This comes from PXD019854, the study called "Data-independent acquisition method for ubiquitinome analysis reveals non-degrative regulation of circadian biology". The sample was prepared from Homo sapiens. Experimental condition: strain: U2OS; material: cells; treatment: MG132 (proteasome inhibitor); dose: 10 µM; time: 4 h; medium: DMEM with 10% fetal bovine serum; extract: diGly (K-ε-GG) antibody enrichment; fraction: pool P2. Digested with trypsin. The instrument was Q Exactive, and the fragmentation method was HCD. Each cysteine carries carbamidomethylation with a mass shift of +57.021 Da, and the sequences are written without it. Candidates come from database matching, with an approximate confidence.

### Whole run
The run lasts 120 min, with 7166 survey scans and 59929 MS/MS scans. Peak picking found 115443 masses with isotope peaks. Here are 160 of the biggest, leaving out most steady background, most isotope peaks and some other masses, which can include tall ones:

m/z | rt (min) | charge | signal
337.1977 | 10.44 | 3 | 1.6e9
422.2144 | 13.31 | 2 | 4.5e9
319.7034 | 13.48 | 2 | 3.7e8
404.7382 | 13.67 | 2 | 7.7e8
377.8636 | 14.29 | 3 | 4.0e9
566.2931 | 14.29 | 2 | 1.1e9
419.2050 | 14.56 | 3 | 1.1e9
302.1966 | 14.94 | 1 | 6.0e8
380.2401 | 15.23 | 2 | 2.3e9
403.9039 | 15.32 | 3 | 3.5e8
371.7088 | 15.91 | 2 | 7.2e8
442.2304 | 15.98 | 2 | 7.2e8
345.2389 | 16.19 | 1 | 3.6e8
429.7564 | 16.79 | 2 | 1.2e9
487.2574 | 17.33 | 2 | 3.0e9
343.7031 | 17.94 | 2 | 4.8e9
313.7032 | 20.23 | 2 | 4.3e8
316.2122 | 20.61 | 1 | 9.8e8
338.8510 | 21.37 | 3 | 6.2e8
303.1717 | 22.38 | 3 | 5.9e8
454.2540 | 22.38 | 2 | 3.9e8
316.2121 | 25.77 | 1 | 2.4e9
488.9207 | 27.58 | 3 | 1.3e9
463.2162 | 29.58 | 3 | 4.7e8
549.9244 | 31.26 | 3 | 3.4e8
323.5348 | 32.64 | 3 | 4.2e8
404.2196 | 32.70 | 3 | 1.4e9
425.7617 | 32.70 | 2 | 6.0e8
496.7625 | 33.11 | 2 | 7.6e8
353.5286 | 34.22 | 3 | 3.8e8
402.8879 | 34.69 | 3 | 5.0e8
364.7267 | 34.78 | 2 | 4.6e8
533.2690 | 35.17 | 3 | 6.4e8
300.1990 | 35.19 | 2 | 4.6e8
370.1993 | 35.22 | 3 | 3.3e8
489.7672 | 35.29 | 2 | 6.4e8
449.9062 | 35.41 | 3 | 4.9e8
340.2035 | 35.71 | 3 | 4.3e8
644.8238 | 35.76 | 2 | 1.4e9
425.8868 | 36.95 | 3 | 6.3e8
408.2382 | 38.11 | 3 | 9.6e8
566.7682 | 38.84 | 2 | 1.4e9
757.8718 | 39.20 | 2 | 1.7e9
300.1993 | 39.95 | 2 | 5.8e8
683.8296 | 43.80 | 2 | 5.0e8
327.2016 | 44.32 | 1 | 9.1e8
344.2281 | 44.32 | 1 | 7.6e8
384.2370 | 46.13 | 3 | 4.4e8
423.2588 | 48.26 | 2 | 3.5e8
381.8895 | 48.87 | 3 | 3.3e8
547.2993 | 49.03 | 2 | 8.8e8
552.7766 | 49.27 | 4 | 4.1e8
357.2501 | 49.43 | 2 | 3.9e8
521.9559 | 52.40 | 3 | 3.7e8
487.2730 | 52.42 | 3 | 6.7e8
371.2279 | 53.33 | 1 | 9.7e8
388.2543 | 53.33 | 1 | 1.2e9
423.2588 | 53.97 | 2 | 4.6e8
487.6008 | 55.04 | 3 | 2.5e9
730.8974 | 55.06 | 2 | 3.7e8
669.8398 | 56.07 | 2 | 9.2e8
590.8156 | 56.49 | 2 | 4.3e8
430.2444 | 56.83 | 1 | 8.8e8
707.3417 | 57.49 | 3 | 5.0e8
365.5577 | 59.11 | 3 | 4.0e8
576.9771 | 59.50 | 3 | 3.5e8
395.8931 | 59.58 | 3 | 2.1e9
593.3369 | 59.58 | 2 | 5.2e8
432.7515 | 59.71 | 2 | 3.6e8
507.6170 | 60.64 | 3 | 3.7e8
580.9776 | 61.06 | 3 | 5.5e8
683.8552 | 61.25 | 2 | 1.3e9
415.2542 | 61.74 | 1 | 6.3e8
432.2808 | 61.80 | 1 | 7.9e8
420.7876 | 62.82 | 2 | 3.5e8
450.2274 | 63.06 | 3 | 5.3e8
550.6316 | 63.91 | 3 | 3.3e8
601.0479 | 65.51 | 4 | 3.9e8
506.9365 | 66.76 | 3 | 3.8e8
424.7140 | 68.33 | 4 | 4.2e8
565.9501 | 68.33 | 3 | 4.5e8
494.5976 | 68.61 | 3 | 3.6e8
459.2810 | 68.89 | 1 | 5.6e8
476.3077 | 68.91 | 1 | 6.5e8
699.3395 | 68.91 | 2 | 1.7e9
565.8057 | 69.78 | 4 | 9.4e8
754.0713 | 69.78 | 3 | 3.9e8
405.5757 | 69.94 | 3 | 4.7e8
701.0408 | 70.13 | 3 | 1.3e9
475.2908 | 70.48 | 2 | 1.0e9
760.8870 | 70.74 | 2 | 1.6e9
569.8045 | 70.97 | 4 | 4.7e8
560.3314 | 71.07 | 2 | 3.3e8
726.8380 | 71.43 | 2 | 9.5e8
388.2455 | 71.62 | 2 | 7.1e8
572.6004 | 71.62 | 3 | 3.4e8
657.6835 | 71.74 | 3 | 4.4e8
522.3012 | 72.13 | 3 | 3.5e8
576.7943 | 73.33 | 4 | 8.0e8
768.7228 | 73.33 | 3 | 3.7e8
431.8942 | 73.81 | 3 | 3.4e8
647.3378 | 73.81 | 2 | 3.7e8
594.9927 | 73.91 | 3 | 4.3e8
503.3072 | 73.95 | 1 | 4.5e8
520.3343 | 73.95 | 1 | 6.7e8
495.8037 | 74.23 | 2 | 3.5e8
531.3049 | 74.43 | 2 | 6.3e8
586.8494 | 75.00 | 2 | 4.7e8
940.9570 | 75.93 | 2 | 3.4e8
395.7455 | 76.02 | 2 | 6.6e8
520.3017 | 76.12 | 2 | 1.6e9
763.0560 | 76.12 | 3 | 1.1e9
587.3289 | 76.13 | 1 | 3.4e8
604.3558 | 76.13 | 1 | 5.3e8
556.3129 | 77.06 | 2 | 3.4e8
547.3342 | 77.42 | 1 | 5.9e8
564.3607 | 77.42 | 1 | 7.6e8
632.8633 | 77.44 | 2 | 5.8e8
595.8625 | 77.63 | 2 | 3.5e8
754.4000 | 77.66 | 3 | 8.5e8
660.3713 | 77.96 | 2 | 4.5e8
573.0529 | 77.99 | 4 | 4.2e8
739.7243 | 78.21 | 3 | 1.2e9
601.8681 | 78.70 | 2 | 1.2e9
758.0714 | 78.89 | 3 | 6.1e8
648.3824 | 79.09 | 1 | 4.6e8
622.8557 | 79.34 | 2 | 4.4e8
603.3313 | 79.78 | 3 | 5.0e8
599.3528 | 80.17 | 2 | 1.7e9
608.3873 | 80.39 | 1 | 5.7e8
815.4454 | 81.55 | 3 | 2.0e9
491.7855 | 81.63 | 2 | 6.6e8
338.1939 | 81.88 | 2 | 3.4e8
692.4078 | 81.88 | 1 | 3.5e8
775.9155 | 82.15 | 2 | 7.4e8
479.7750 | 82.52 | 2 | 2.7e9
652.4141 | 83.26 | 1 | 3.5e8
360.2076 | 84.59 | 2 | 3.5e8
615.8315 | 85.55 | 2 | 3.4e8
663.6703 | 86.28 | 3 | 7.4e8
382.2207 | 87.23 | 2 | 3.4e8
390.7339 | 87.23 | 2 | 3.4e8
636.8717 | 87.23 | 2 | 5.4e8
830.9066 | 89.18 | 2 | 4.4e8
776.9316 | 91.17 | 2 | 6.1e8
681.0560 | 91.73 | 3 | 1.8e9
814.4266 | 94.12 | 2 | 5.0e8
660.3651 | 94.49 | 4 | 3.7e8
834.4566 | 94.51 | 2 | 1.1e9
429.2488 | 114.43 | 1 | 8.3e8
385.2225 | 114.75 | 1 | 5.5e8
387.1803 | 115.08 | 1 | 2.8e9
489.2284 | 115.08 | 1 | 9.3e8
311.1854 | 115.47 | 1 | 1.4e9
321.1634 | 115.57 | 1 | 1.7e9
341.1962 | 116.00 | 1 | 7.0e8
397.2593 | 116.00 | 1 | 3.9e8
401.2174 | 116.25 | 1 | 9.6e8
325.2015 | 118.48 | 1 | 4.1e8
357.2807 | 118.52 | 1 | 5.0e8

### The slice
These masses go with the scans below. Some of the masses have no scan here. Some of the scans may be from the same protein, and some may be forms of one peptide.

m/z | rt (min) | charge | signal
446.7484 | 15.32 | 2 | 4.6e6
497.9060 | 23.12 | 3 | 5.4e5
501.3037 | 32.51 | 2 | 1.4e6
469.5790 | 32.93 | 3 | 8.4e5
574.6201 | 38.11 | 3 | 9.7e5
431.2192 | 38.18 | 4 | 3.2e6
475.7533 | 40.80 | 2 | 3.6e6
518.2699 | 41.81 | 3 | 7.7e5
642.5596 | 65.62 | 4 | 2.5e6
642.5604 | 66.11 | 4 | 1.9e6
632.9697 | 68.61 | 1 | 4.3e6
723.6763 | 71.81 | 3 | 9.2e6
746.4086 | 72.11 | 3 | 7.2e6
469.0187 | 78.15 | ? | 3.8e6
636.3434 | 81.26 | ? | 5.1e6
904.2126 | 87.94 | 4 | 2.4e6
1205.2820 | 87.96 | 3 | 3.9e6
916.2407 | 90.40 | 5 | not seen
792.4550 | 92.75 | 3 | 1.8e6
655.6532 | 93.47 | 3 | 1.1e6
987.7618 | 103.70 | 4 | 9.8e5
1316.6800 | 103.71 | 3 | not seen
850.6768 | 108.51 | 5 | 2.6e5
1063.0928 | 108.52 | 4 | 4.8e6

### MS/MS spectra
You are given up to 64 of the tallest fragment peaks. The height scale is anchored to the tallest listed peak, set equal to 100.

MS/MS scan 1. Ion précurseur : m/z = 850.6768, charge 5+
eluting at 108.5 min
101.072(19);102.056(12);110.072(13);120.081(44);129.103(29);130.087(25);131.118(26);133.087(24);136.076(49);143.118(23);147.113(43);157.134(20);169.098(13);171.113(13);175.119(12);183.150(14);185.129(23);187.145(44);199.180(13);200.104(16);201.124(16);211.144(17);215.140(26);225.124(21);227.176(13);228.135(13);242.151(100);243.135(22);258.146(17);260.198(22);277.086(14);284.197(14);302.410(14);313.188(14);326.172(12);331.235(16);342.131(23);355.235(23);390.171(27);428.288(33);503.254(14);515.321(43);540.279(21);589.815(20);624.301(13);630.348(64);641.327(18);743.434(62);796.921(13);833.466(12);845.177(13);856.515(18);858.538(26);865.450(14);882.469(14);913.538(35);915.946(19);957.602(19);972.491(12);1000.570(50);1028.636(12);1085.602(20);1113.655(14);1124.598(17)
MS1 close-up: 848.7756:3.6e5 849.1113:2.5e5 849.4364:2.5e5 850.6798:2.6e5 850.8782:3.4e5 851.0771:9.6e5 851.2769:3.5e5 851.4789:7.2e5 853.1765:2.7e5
Best match: LQLN[+0.9840]GNLQLELAQVLAQERPK[+114.0429]LPEDPLLSGLLDSPALK
Posterior probability: 0.75
Next best: LQLNGN[+0.9840]LQLELAQVLAQERPK[+114.0429]LPEDPLLSGLLDSPALK 0.15
From: Fatty acid synthase (FASN, P49327)
Fragment annotation (top candidate):
Imm-Q	101.072
Imm-E	102.056
y1-H2O	129.103
y1-NH3	130.087
internal GL-CO	143.118
y1	147.113
internal LA-CO	157.134
internal PA	169.098
internal GL	171.113
internal LP-CO	183.150
internal LA	185.129
internal LL-CO	199.180
internal AQ	200.104
internal LS	201.124
internal LP	211.144
internal LE-CO	215.140
b2-NH3	225.124
internal LL	227.176
internal NL	228.135
b2	242.151
internal LE	243.135
internal LSG	258.146
y2	260.198
internal VLA	284.197
internal LAQ	313.188
internal DPL	326.172
y3	331.235
internal PED	342.131
b3	355.235
y4	428.288
y5	515.321
b6-NH3	624.301
y6	630.348
b6	641.327
y7	743.434
y8	856.515
b8-NH3	865.450
b8	882.469
y9	913.538
y10	1000.570
y29+++	1085.602
y11	1113.655
b10	1124.598

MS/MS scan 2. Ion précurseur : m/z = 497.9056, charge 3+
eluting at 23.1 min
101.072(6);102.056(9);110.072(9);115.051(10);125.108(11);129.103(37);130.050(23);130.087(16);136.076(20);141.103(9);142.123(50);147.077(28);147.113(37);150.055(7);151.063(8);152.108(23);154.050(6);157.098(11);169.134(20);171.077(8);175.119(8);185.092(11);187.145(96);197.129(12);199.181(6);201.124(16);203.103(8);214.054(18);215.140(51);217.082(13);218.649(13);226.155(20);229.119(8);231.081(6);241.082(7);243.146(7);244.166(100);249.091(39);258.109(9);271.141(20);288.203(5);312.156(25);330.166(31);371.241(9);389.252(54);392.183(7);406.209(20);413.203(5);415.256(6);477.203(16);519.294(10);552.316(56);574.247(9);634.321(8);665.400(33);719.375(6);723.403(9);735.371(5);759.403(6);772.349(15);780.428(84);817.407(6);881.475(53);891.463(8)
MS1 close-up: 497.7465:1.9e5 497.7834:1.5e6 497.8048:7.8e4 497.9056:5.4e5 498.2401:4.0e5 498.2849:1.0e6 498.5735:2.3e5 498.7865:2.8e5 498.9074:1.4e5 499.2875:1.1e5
Best match: TM[+15.9949]IDPTSK[+114.0429]EDPK
Posterior probability: 0.99
From: Beta-parvin (PARVB, Q9HBI1)
Fragment annotation:
Imm-E	102.056
y1-H2O	129.103
y1-NH3	130.087
y1	147.113
b2-CH4SO	185.092
y2-H2O	226.155
b2-H2O	231.081
y2	244.166
b2	249.091
b4-CH4SO	413.203
b4	477.203
y6	817.407

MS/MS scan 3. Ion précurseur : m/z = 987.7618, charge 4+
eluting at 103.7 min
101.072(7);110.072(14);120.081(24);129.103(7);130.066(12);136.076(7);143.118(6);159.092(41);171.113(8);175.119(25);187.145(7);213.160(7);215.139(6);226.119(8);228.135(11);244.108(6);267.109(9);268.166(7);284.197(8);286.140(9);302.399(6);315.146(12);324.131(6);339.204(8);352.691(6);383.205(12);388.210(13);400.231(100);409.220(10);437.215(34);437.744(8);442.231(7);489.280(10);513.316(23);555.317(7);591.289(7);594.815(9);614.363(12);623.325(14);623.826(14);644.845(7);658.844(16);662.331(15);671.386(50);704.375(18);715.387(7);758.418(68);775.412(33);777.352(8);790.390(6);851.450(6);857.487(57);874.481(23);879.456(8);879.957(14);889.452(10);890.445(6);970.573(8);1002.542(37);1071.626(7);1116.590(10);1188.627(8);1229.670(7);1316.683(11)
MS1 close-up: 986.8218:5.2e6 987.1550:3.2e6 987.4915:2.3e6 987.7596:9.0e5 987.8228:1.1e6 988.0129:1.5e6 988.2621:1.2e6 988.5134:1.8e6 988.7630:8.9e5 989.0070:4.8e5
Best match: HEGLPGLAVQWGAIGDVGILVETM[+15.9949]STNDTIVSGTLPQR
Posterior probability: 0.99
From: Fatty acid synthase (FASN, P49327)
Fragment annotation:
Imm-Q	101.072
Imm-H	110.072
internal GL-CO	143.118
Imm-W	159.092
internal GL	171.113
y1	175.119
internal TI-CO	187.145
internal LV	213.160
internal TI	215.139
internal PQ	226.119
internal VQ	228.135
internal WG	244.108
b2	267.109
internal GLP	268.166
internal LAV	284.197
internal IGD	286.140
internal QW	315.146
b3	324.131
internal LPQ	339.204
b7++	352.691
y3-NH3	383.205
b8++	388.210
y3	400.231
a4	409.220
b4	437.215
b9++	437.744
y4	513.316
b6	591.289
b11++	594.815
y5	614.363
b12++	623.325
b12++ 13C	623.826
b13++	658.844
y6	671.386
b7	704.375
b14++	715.387
y7	758.418
b8	775.412
y8	857.487
b9	874.481
b18++	879.456
b18++ 13C	879.957
y9	970.573
b10	1002.542
y10	1071.626
b11	1188.627
b13	1316.683

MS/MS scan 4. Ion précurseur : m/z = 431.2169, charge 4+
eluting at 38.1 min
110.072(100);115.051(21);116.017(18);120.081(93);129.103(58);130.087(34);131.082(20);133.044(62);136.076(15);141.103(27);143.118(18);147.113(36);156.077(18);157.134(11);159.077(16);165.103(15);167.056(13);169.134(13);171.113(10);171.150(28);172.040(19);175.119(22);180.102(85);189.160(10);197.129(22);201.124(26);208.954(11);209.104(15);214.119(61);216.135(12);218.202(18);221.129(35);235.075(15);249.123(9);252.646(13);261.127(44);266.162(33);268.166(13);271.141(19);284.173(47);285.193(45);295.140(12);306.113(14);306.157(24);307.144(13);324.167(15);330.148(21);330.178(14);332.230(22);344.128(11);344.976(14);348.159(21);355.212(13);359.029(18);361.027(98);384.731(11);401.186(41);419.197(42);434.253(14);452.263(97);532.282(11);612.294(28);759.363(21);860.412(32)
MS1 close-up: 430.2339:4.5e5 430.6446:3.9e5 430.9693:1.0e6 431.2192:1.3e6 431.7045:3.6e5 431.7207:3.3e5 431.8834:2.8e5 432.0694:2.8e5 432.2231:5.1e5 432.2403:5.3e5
Best match: LM[+15.9949]SAISK[+114.0429]TFCPAHK with an M+1 precursor
Posterior probability: 0.90
From: Fatty acid synthase (FASN, P49327)
Fragment annotation:
Imm-H	110.072
Imm-F	120.081
y1-H2O	129.103
y1-NH3	130.087
Imm-C(cam)	133.044
y1	147.113
b2-CH4SO	197.129
b2	261.127
y2-H2O	266.162
y2	284.173
internal M[+15.9949]SA	306.113
internal PAH	306.157
b3-H2O	330.148
b3	348.159
y3	355.212
b4-H2O	401.186
b4	419.197
y4-H2O	434.253
y4	452.263
b5	532.282
y5	612.294
y6	759.363
y7	860.412

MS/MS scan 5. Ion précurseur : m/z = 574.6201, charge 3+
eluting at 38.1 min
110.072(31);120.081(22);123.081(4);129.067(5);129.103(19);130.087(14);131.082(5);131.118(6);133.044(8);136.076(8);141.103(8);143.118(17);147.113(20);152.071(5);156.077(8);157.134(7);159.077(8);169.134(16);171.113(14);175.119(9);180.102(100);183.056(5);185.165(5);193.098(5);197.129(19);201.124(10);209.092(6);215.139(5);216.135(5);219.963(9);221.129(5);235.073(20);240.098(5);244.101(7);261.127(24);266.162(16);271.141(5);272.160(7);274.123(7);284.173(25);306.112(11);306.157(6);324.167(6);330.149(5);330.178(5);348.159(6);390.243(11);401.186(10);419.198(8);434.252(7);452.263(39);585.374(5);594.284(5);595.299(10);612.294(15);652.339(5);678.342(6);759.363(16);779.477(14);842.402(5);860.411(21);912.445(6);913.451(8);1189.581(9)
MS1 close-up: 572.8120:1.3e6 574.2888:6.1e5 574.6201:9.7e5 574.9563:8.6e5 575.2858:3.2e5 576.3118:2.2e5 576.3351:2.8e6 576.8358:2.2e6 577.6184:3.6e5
Best match: LM[+15.9949]SAISK[+114.0429]TFCPAHK with an M+1 precursor
Posterior probability: 0.90
From: Fatty acid synthase (FASN, P49327)
Fragment annotation:
Imm-H	110.072
Imm-F	120.081
y1-H2O	129.103
y1-NH3	130.087
Imm-C(cam)	133.044
y1	147.113
b2-CH4SO	197.129
b2	261.127
y2-H2O	266.162
internal SAI	272.160
y2	284.173
internal M[+15.9949]SA	306.112
internal PAH	306.157
b3-H2O	330.149
b3	348.159
b4-H2O	401.186
b4	419.198
y4-H2O	434.252
y4	452.263
y9++	595.299
y5	612.294
y6	759.363
y7-H2O	842.402
y7	860.411
y9	1189.581

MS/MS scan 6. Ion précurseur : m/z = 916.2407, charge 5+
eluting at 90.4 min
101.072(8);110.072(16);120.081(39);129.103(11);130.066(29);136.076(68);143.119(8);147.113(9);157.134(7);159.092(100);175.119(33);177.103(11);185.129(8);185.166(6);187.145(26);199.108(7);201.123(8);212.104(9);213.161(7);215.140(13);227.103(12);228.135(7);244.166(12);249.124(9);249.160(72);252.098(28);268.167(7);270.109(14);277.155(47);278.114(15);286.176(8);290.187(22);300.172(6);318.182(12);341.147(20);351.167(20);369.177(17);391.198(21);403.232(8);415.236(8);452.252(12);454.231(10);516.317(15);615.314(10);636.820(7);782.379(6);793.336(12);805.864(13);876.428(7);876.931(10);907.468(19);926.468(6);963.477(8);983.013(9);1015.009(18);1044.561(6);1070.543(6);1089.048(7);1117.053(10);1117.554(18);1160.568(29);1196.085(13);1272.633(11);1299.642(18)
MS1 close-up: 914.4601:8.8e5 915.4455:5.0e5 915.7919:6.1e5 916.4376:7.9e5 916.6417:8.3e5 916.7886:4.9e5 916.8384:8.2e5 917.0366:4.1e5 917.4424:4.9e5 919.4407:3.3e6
Best match: LYNPENIYLSEHGGGAGNNWASGFSQGEK[+114.0429]IHEDIFDIIDR
Posterior probability: 0.90
From: Tubulin gamma-1 chain (TUBG1, P23258) (or a close relative)
Fragment annotation:
Imm-Q	101.072
Imm-H	110.072
Imm-F	120.081
Imm-Y	136.076
Imm-W	159.092
y1	175.119
internal PE-CO	199.108
internal LS	201.123
internal NP	212.104
internal PE	227.103
internal NI	228.135
a2	249.160
b2	277.155
internal YN	278.114
internal NPE	341.147
b3	391.198
y3	403.232
internal PENI	454.231
y4	516.317
y10++	636.820
y14++	907.468
y16++	1015.009
y18++	1117.053
y9-H2O	1117.554
y19++	1160.568
y20++	1196.085
y10	1272.633

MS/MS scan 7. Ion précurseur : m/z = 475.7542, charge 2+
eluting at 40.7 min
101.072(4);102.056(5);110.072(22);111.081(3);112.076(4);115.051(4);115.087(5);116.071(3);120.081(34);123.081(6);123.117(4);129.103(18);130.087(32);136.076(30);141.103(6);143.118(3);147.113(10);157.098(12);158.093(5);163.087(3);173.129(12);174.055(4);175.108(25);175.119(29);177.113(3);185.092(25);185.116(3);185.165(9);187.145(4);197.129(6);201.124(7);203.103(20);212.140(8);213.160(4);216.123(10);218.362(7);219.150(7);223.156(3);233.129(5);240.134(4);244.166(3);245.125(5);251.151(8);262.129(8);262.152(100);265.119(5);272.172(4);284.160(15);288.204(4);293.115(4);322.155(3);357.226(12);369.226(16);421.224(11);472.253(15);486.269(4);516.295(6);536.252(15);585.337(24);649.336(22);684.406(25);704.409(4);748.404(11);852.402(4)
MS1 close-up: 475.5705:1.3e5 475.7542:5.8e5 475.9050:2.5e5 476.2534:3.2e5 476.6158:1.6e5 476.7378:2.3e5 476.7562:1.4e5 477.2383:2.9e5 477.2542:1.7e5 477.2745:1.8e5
Best match: TTVLDVM[+15.9949]R
Posterior probability: 0.99
From: Tubulin gamma-1 chain (TUBG1, P23258) (or a close relative)
Fragment annotation:
y1-NH3	158.093
a2	175.108
y1	175.119
b2-H2O	185.092
b2	203.103
b3-H2O	284.160
y2	322.155
y3-CH4SO	357.226
y3	421.224
y4-CH4SO	472.253
y4	536.252
y5-CH4SO	585.337
y5	649.336
y6-CH4SO	684.406
y6	748.404

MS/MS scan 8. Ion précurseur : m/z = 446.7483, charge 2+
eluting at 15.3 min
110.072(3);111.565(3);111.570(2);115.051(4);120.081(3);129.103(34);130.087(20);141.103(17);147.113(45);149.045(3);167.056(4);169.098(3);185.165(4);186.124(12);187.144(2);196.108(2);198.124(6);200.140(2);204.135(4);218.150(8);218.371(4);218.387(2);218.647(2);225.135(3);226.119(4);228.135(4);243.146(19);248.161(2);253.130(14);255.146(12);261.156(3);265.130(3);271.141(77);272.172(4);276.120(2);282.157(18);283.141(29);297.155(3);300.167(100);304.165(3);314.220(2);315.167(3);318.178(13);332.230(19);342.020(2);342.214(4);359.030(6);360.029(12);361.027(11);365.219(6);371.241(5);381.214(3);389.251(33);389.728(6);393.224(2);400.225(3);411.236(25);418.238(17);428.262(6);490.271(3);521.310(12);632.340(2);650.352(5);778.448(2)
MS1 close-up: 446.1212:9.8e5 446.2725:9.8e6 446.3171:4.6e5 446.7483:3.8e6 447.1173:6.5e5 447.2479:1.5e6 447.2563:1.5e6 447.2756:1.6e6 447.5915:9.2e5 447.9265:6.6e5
Best match: K[+114.0429]EGVFAK
Posterior probability: 0.99
From: Fatty acid synthase (FASN, P49327)
Fragment annotation:
Imm-F	120.081
y1-H2O	129.103
y1-NH3	130.087
y1	147.113
y2-H2O	200.140
y2	218.150
y5++	261.156
y3	365.219
y5	521.310
y6-H2O	632.340
y6	650.352

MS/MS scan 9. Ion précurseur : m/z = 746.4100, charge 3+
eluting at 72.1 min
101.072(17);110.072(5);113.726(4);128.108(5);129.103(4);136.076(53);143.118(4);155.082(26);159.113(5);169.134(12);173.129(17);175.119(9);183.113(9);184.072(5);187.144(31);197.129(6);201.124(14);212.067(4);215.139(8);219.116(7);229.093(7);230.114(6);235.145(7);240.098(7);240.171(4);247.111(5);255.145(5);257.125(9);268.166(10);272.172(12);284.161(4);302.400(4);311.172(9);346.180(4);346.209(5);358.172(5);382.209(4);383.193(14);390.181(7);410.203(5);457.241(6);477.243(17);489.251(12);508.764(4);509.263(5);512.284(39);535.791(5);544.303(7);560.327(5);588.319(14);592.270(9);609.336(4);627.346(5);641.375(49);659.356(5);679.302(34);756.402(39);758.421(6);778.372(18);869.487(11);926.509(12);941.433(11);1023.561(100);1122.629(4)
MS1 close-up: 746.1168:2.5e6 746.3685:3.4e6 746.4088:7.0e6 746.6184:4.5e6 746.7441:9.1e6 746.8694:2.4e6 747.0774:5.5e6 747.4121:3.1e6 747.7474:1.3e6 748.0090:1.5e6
Best match: VTQQGLK[+114.0429]M[+15.9949]VVPGLDGAQIPR
Posterior probability: 0.99
From: Fatty acid synthase (FASN, P49327)
Fragment annotation:
Imm-Q	101.072
internal PG	155.082
internal VP-CO	169.134
a2	173.129
y1	175.119
b2-H2O	183.113
internal VP	197.129
b2	201.124
internal M[+15.9949]V-CO	219.116
internal TQ	230.114
internal M[+15.9949]V	247.111
y2-NH3	255.145
internal QQ	257.125
internal PGL	268.166
y2	272.172
b3-H2O	311.172
internal M[+15.9949]VV	346.180
internal TQQ	358.172
internal PGLD	383.193
internal K[+114.0429]M[+15.9949]	390.181
b4	457.241
internal K[+114.0429]M[+15.9949]V	489.251
b8++	508.764
b8++ 13C	509.263
y10++	512.284
internal K[+114.0429]M[+15.9949]VV	588.319
b6-H2O	609.336
b6	627.346
y6	641.375
y7	756.402
b7	869.487
y9	926.509
y10	1023.561
y11	1122.629

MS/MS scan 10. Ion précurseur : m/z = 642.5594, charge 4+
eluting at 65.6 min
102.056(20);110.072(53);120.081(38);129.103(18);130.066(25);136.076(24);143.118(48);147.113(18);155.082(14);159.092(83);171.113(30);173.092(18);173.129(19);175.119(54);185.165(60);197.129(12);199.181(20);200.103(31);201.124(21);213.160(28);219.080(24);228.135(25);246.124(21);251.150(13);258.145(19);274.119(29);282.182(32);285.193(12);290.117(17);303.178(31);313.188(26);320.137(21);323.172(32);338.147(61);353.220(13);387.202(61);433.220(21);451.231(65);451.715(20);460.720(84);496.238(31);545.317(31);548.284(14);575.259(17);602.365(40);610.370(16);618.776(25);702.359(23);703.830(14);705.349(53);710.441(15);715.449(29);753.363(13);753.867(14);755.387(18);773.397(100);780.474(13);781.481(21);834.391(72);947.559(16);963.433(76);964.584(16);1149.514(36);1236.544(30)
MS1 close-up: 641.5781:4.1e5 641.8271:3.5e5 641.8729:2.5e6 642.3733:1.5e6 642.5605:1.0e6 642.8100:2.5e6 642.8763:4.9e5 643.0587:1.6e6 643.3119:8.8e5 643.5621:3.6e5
Best match: EAHLPPGAM[+15.9949]AAVGLSWEECK[+114.0429]QR
Posterior probability: 0.99
From: Fatty acid synthase (FASN, P49327)
Fragment annotation:
a1	102.056
Imm-H	110.072
internal AV-CO	143.118
internal PG	155.082
Imm-W	159.092
internal AV	171.113
a2	173.092
internal LS-CO	173.129
y1	175.119
internal LS	201.124
internal AM[+15.9949]	219.080
internal AVG	228.135
internal SW-CO	246.124
internal HL	251.150
internal GLS	258.145
internal SW	274.119
internal AM[+15.9949]A	290.117
y2	303.178
b3-H2O	320.137
b6++	323.172
b3	338.147
b8++	387.202
b4-H2O	433.220
b4	451.231
b9-H2O++	451.715
b9++	460.720
b10++	496.238
y3	545.317
b5	548.284
y7++	575.259
y8++	618.776
b7	702.359
y10++	703.830
y4	705.349
y11++	753.363
y11++ 13C	753.867
b8-H2O	755.387
b8	773.397
y5	834.391
y6	963.433
y7	1149.514
y8	1236.544

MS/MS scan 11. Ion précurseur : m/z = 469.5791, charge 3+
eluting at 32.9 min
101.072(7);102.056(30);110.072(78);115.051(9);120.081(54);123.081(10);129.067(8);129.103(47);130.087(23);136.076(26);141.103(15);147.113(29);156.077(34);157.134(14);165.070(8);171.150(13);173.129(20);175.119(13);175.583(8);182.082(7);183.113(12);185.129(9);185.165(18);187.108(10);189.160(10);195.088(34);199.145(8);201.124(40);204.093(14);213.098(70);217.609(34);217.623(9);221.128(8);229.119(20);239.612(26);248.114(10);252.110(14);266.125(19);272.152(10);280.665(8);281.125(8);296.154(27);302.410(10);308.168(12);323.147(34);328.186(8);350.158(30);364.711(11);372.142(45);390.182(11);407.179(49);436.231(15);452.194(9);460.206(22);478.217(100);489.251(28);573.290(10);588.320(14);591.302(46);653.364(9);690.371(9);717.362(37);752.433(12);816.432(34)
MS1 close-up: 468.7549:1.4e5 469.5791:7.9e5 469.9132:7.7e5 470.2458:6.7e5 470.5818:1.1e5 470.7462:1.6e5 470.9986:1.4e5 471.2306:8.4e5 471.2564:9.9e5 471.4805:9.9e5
Best match: M[+15.9949]K[+114.0429]VVEVLAGHGH
Posterior probability: 0.99
From: Fatty acid synthase (FASN, P49327)
Fragment annotation:
internal AG-CO	101.072
Imm-E	102.056
Imm-H	110.072
internal AG	129.067
y1	156.077
internal LA-CO	157.134
internal VV-CO	171.150
y3++	175.583
internal LA	185.129
y2-H2O	195.088
internal VV	199.145
internal VE-CO	201.124
y4++	204.093
y2	213.098
internal VE	229.119
y5++	239.612
internal GHG	252.110
internal AGH	266.125
y6++	296.154
internal AGHG	323.147
internal VVE	328.186
y3	350.158
b2	390.182
y4	407.179
y5	478.217
b3	489.251
b4	588.320
y6	591.302
b5-CH4SO	653.364
y7	690.371
b5	717.362
b6-CH4SO	752.433
b6	816.432

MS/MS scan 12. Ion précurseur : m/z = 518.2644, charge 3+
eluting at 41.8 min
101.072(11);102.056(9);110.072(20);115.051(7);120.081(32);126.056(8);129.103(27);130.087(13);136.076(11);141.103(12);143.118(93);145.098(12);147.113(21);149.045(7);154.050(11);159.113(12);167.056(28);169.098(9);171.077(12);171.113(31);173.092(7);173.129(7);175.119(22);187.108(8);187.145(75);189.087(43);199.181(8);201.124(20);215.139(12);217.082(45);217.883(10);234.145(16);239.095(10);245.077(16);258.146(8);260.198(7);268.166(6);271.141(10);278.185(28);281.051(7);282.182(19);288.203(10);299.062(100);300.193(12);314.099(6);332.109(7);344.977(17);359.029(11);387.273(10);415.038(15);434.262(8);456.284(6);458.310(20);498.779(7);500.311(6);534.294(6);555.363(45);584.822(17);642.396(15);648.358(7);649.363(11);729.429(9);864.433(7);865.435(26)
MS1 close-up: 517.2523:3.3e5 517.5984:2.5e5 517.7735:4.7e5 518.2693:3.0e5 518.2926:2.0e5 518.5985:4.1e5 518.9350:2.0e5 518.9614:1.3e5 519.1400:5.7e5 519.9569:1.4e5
Best match: SEFK[+114.0429]M[+15.9949]ASSPAVLR
Posterior probability: 0.99
From: Acyl-coenzyme A thioesterase 2, mitochondrial (ACOT2, P49753)
Fragment annotation:
Imm-E	102.056
Imm-F	120.081
y1	175.119
a2	189.087
b2	217.082
internal PAV	268.166
y5++	278.185
y2	288.203
y3	387.273
y4	458.310
y5	555.363
y6	642.396
y7	729.429

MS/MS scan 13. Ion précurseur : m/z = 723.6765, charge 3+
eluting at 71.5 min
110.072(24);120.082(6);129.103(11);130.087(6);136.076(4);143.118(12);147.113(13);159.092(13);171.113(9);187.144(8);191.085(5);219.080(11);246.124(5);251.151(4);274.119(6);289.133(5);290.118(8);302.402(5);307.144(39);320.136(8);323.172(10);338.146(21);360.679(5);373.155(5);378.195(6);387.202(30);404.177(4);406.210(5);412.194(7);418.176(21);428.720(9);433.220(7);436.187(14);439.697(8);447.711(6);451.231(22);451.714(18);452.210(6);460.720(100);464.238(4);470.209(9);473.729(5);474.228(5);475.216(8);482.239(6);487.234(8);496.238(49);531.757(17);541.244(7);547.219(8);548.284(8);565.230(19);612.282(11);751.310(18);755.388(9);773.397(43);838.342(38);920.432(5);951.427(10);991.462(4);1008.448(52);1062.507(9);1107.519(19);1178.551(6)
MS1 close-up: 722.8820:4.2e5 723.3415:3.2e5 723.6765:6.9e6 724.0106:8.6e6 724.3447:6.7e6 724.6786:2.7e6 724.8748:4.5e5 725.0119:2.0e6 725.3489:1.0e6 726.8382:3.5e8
Relative to scan 10, the neutral mass is about 398.20 Da lighter. Shared peaks include that scan's b3, b4, b5, b6++, b8, b8++, b9++ and b10++. Shifted by that mass: scan 10's y3 to 147.113 (y1 here), y4 to 307.144 (y2 here), y5 to 436.187 (y3 here), y6 to 565.230 (y4 here), y7 to 751.310 (y5 here).
Best match: EAHLPPGAM[+15.9949]AAVGLSWEECK
Posterior probability: 0.99
From: Fatty acid synthase (FASN, P49327)
Fragment annotation:
Imm-H	110.072
y1-H2O	129.103
y1-NH3	130.087
internal AV-CO	143.118
y1	147.113
Imm-W	159.092
internal AV	171.113
internal AM[+15.9949]-CO	191.085
internal AM[+15.9949]	219.080
internal SW-CO	246.124
internal HL	251.151
internal SW	274.119
y2-H2O	289.133
y2-NH3	290.118
y2	307.144
b3-H2O	320.136
b6++	323.172
b3	338.146
internal PGAM[+15.9949]	373.155
b8-H2O++	378.195
b8++	387.202
y3-H2O	418.176
b4-H2O	433.220
y3	436.187
b4	451.231
b9-H2O++	451.714
b9++	460.720
internal PPGAM[+15.9949]	470.209
b10-H2O++	487.234
b10++	496.238
b11++	531.757
internal PPGAM[+15.9949]A	541.244
y4-H2O	547.219
b5	548.284
y4	565.230
y5	751.310
b8-H2O	755.388
b8	773.397
y6	838.342
b9	920.432
y7	951.427
b10	991.462
y8	1008.448
b11	1062.507
y9	1107.519
y10	1178.551

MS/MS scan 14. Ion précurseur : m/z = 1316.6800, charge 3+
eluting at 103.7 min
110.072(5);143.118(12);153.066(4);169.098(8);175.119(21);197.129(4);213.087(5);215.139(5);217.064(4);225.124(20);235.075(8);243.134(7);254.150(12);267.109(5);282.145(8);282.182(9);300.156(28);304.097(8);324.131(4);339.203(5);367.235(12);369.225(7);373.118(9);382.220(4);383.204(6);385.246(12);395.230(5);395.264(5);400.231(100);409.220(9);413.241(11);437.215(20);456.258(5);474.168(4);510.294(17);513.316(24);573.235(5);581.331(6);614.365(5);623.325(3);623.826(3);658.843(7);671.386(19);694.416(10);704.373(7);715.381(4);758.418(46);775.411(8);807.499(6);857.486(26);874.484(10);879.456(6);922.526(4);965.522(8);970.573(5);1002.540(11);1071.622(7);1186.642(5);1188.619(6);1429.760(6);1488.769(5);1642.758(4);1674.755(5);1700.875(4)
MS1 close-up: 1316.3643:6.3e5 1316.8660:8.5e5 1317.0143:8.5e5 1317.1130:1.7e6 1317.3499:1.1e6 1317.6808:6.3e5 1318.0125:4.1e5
Same neutral mass as scan 3, in a different charge state and at about the same time. Recurring here: that scan's y3, y4, y5, y6, y7, y8, y9 and y10.
Best match: HEGLPGLAVQWGAIGDVGILVETM[+15.9949]STNDTIVSGTLPQR
Posterior probability: 0.99
From: Fatty acid synthase (FASN, P49327)
Fragment annotation:
Imm-H	110.072
y1	175.119
internal TI-H2O	197.129
internal TI	215.139
internal M[+15.9949]S-H2O	217.064
internal M[+15.9949]S	235.075
b2	267.109
internal EGL-H2O	282.145
internal EGL	300.156
b3	324.131
internal LPQ	339.203
y3-H2O	382.220
y3-NH3	383.204
y3	400.231
a4	409.220
b4	437.215
y4	513.316
y5	614.365
b12++	623.325
b12++ 13C	623.826
b13++	658.843
y6	671.386
b7	704.373
b14++	715.381
y7	758.418
b8	775.411
y8	857.486
b9	874.484
b18++	879.456
y9	970.573
b10	1002.540
y10	1071.622
y11	1186.642
b11	1188.619
b14	1429.760
y14	1488.769
b17	1700.875

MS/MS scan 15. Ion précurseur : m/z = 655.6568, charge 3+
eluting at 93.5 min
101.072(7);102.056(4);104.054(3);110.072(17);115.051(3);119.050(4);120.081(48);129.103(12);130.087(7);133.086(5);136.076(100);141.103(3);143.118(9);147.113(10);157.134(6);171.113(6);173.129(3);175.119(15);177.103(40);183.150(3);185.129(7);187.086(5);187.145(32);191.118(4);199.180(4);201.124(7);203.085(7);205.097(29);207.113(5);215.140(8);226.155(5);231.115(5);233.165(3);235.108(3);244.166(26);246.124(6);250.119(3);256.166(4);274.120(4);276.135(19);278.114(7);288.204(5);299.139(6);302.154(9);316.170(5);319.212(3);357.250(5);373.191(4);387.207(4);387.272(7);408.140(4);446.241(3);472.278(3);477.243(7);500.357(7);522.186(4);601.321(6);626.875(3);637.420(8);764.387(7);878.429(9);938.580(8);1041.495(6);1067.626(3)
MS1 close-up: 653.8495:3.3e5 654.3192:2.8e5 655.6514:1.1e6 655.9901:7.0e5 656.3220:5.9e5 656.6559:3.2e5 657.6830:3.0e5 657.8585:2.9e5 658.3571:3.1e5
Best match: GFAVMALAYYNYEDLPK
Posterior probability: 0.99
From: Acyl-coenzyme A thioesterase 2, mitochondrial (ACOT2, P49753) (or a close relative)
Fragment annotation:
Imm-E	102.056
Imm-M	104.054
Imm-F	120.081
y1-H2O	129.103
y1-NH3	130.087
Imm-Y	136.076
internal AV-CO	143.118
y1	147.113
internal AL-CO	157.134
internal AV	171.113
a2	177.103
internal AL	185.129
b2-H2O	187.086
internal MA	203.085
b2	205.097
internal AY-CO	207.113
y2-H2O	226.155
internal VM	231.115
internal AY	235.108
y2	244.166
internal YN-CO	250.119
internal ALA	256.166
b3	276.135
internal YN	278.114
internal AVM	302.154
internal MAL	316.170
y3	357.250
internal AVMA	373.191
internal MALA	387.207
internal YED	408.140
y4	472.278
internal NYED	522.186
y5	601.321
y6	764.387
y7	878.429
y8	1041.495

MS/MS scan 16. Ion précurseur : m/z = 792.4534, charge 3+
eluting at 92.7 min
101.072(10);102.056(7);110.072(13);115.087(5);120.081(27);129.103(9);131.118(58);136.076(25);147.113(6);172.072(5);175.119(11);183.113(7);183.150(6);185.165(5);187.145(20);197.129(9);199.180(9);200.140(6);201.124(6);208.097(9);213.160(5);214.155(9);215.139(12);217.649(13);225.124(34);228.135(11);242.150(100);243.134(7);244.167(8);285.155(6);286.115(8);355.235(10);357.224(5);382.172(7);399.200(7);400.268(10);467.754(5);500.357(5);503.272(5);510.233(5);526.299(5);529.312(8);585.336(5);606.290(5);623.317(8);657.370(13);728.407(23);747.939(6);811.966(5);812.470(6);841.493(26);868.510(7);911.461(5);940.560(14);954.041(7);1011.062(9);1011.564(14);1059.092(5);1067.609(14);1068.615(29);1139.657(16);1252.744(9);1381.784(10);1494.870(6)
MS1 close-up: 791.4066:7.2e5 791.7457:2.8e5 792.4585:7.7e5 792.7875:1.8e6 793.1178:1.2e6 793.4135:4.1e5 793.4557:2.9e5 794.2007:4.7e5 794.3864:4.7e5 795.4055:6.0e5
Best match: LQLNGNLQLELAQVLAQERPK
Posterior probability: 0.99
From: Fatty acid synthase (FASN, P49327)
Fragment annotation:
Imm-Q	101.072
Imm-E	102.056
y1-H2O	129.103
y1	147.113
internal NG	172.072
internal VL-CO	185.165
internal LN-CO	200.140
internal VL	213.160
a2	214.155
internal LE-CO	215.139
b2-NH3	225.124
internal LN	228.135
b2	242.150
internal LE	243.134
y2	244.167
internal LNG	285.155
internal NGN	286.115
b3	355.235
internal LNGN	399.200
y3	400.268
b5	526.299
y4	529.312
b6-NH3	623.317
y5	657.370
y6	728.407
y13++	747.939
y14++	811.966
y14++ 13C	812.470
y7	841.493
y15++	868.510
y8	940.560
y17++	954.041
y18++	1011.062
y18++ 13C	1011.564
y19-NH3++	1059.092
y19++	1067.609
y9	1068.615
y10	1139.657
y11	1252.744
y12	1381.784
y13	1494.870

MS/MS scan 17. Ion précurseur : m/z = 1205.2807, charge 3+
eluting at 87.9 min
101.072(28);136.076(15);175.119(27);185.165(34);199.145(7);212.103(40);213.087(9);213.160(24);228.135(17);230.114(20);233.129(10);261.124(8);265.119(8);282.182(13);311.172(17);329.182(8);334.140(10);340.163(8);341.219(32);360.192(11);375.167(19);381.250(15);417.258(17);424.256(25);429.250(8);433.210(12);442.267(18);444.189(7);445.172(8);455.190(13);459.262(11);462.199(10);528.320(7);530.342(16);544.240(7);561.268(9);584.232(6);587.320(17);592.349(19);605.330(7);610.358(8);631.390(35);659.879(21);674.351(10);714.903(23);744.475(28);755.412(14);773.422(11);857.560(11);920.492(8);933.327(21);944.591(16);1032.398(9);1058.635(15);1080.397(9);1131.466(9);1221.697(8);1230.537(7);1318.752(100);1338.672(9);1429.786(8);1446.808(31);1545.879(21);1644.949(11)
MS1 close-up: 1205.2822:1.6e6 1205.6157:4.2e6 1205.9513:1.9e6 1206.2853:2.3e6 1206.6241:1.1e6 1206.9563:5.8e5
Best match: LVQTYSVFPNQDEM[+15.9949]SDVVVQPYNSLLTLK[+114.0429]R
Posterior probability: 0.99
From: Tubulin gamma-1 chain (TUBG1, P23258)
Fragment annotation:
Imm-Q	101.072
Imm-Y	136.076
y1	175.119
a2	185.165
internal VV	199.145
internal PN	212.103
b2	213.160
internal VQ	228.135
internal QT	230.114
internal PY-CO	233.129
internal PY	261.124
internal TY	265.119
internal VQT-H2O	311.172
internal VQT	329.182
internal PNQ	340.163
b3	341.219
internal PYN	375.167
y2	417.258
b4-H2O	424.256
b4	442.267
internal PNQD	455.190
internal PYNS	462.199
y3	530.342
internal PNQDE	584.232
b5-H2O	587.320
b5	605.330
y4	631.390
y10++	659.879
b6-H2O	674.351
y11-H2O++	714.903
y5	744.475
b7-H2O	773.422
y6	857.560
b8-H2O	920.492
y7	944.591
y8	1058.635
y9	1221.697
y10	1318.752
y22++	1338.672
y11-NH3	1429.786
y11	1446.808
y12	1545.879
y13	1644.949

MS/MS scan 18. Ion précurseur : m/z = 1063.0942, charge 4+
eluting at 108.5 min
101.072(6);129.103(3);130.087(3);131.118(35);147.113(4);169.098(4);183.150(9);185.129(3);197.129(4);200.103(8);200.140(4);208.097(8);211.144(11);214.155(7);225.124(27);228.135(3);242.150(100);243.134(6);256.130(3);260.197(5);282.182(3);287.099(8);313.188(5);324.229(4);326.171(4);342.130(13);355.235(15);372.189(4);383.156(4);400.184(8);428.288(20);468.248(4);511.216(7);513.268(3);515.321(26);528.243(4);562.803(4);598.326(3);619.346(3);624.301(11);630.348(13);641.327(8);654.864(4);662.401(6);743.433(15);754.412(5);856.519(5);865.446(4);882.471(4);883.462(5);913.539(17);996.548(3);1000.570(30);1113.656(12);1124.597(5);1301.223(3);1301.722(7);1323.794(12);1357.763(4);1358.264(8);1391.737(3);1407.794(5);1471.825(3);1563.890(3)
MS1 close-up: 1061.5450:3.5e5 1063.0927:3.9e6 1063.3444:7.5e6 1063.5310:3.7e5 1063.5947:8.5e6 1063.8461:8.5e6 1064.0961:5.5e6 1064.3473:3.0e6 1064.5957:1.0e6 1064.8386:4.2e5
Compared with scan 16, this peptide measures about 1874.01 Da heavier. Shared peaks include that scan's b2, b3 and y1.
Best match: LQLN[+0.9840]GNLQLELAQVLAQERPK[+114.0429]LPEDPLLSGLLDSPALK
Posterior probability: 0.80
Next best: LQLNGN[+0.9840]LQLELAQVLAQERPK[+114.0429]LPEDPLLSGLLDSPALK 0.10
From: Fatty acid synthase (FASN, P49327)
Fragment annotation (top candidate):
Imm-Q	101.072
y1-H2O	129.103
y1-NH3	130.087
y1	147.113
internal PA	169.098
internal LP-CO	183.150
internal LA	185.129
internal AQ	200.103
internal NL-CO	200.140
internal LP	211.144
a2	214.155
b2-NH3	225.124
internal NL	228.135
b2	242.150
internal LE	243.134
internal SPA	256.130
y2	260.197
internal PAL	282.182
internal N[+0.9840]GN	287.099
internal LAQ	313.188
internal PLL	324.229
internal DPL	326.171
internal PED	342.130
b3	355.235
internal LN[+0.9840]GN	400.184
y4	428.288
y5	515.321
b6-NH3	624.301
y6	630.348
b6	641.327
y13++	662.401
y7	743.433
b7	754.412
y8	856.519
b8-NH3	865.446
b8	882.471
y9	913.539
y10	1000.570
y11	1113.656
b10	1124.597
y23++	1301.223
y23++ 13C	1301.722
y13	1323.794
y24++	1357.763
y24++ 13C	1358.264

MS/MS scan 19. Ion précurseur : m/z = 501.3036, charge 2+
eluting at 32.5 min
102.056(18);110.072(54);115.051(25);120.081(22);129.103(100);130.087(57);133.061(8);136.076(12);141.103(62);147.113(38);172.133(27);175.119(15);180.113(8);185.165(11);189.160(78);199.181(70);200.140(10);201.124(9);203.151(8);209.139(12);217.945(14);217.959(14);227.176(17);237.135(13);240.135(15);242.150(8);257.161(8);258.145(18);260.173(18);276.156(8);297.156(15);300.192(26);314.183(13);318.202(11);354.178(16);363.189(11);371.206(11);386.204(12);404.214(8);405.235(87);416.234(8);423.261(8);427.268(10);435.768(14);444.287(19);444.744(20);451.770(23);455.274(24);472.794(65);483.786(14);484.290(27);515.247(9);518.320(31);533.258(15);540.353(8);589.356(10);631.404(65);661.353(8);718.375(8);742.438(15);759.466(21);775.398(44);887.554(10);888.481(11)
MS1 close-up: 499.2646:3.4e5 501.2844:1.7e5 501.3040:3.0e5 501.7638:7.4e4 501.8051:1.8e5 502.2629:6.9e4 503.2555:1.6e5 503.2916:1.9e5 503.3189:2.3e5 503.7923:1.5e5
Best match: K[+114.0429]QLLMVR
Posterior probability: 0.75
From: Cilia- and flagella-associated protein 141 (CFAP141, Q5VU69), if the peptide is right
Fragment annotation:
y1	175.119
y2-NH3	257.161
b2-NH3	354.178
b2	371.206
y3	405.235
b3	484.290
y4	518.320
y5	631.404
y6-NH3	742.438
y6	759.466

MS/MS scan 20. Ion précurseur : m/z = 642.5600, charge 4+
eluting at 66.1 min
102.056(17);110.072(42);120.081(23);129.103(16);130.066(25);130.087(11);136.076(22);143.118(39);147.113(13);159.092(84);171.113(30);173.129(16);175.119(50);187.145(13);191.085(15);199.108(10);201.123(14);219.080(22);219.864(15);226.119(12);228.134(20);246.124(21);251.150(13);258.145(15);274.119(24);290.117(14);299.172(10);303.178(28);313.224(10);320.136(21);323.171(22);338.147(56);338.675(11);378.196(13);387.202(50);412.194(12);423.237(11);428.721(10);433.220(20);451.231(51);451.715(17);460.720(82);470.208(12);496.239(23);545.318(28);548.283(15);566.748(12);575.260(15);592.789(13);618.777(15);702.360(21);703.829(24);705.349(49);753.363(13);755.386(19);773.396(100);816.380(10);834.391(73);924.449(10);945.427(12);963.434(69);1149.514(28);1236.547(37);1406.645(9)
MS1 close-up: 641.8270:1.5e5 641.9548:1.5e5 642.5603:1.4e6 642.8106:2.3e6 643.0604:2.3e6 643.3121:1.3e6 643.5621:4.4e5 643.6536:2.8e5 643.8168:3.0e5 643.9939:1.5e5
The same precursor as scan 10. Recurring here: scan 10's y5, y6, y7, y7++, y8, y8++, y10++ and y11++.
Best match: EAHLPPGAM[+15.9949]AAVGLSWEECK[+114.0429]QR
Posterior probability: 0.99
From: Fatty acid synthase (FASN, P49327)
Fragment annotation:
a1	102.056
Imm-H	110.072
internal AV-CO	143.118
Imm-W	159.092
internal AV	171.113
internal LS-CO	173.129
y1	175.119
internal AM[+15.9949]-CO	191.085
internal LS	201.123
internal AM[+15.9949]	219.080
b4++	226.119
internal AVG	228.134
internal SW-CO	246.124
internal HL	251.150
internal GLS	258.145
internal SW	274.119
internal AM[+15.9949]A	290.117
internal AAVG	299.172
y2	303.178
b3-H2O	320.136
b6++	323.171
b3	338.147
b8-H2O++	378.196
b8++	387.202
a4	423.237
b4-H2O	433.220
b4	451.231
b9-H2O++	451.715
b9++	460.720
internal PPGAM[+15.9949]	470.208
b10++	496.239
y3	545.318
b5	548.283
y7-NH3++	566.748
y7++	575.260
y8++	618.777
b7	702.360
y10++	703.829
y4	705.349
y11++	753.363
b8-H2O	755.386
b8	773.396
y5-H2O	816.380
y5	834.391
y6-H2O	945.427
y6	963.434
y7	1149.514
y8	1236.547
y10	1406.645

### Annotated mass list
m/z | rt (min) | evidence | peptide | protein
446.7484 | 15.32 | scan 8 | K[+114.0429]EGVFAK | FASN
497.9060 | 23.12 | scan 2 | TM[+15.9949]IDPTSK[+114.0429]EDPK | PARVB
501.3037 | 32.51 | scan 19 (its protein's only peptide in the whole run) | K[+114.0429]QLLMVR (uncertain) | CFAP141, if the peptide is right (rests on one peptide)
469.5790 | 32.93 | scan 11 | M[+15.9949]K[+114.0429]VVEVLAGHGH | FASN
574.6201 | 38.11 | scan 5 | LM[+15.9949]SAISK[+114.0429]TFCPAHK with an M+1 precursor | FASN
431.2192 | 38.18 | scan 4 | LM[+15.9949]SAISK[+114.0429]TFCPAHK with an M+1 precursor | FASN
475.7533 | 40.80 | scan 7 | TTVLDVM[+15.9949]R | TUBG1 (or a close relative)
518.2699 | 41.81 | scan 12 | SEFK[+114.0429]M[+15.9949]ASSPAVLR | ACOT2
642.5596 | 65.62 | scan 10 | EAHLPPGAM[+15.9949]AAVGLSWEECK[+114.0429]QR | FASN
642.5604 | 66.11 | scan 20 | EAHLPPGAM[+15.9949]AAVGLSWEECK[+114.0429]QR | FASN
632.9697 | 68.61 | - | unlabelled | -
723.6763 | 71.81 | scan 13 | EAHLPPGAM[+15.9949]AAVGLSWEECK | FASN
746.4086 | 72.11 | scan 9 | VTQQGLK[+114.0429]M[+15.9949]VVPGLDGAQIPR | FASN
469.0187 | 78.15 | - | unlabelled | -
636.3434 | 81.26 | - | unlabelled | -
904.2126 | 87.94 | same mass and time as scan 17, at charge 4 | LVQTYSVFPNQDEM[+15.9949]SDVVVQPYNSLLTLK[+114.0429]R | TUBG1
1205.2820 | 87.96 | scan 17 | LVQTYSVFPNQDEM[+15.9949]SDVVVQPYNSLLTLK[+114.0429]R | TUBG1
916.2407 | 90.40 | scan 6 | LYNPENIYLSEHGGGAGNNWASGFSQGEK[+114.0429]IHEDIFDIIDR | TUBG1 (or a close relative)
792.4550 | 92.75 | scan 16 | LQLNGNLQLELAQVLAQERPK | FASN
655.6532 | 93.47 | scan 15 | GFAVMALAYYNYEDLPK | ACOT2 (or a close relative)
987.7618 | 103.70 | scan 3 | HEGLPGLAVQWGAIGDVGILVETM[+15.9949]STNDTIVSGTLPQR | FASN
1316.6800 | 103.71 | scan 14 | HEGLPGLAVQWGAIGDVGILVETM[+15.9949]STNDTIVSGTLPQR | FASN
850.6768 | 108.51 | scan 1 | LQLN[+0.9840]GNLQLELAQVLAQERPK[+114.0429]LPEDPLLSGLLDSPALK (uncertain) | FASN
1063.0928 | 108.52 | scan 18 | LQLN[+0.9840]GNLQLELAQVLAQERPK[+114.0429]LPEDPLLSGLLDSPALK (uncertain) | FASN

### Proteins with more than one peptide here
- Scans 1, 3, 4, 5, 8, 9, 10, 11, 13, 14, 16, 18 and 20: 9 peptides of Fatty acid synthase (FASN, P49327). These scans cover residues 612-633, 667-673, 1152-1171, 1188-1225, 1240-1251, 1872-1885 and 2050-2087 of its 2511 residues.
- Scans 6, 7 and 17: 3 peptides of Tubulin gamma-1 chain (TUBG1, P23258). These scans cover residues 85-124, 165-194 and 288-295 of its 451 residues. 2 of the peptides could also come from a close relative.
- Scans 12 and 15: 2 peptides of Acyl-coenzyme A thioesterase 2, mitochondrial (ACOT2, P49753). These scans cover residues 17-29 and 244-260 of its 483 residues. 1 of the peptides could also come from a close relative.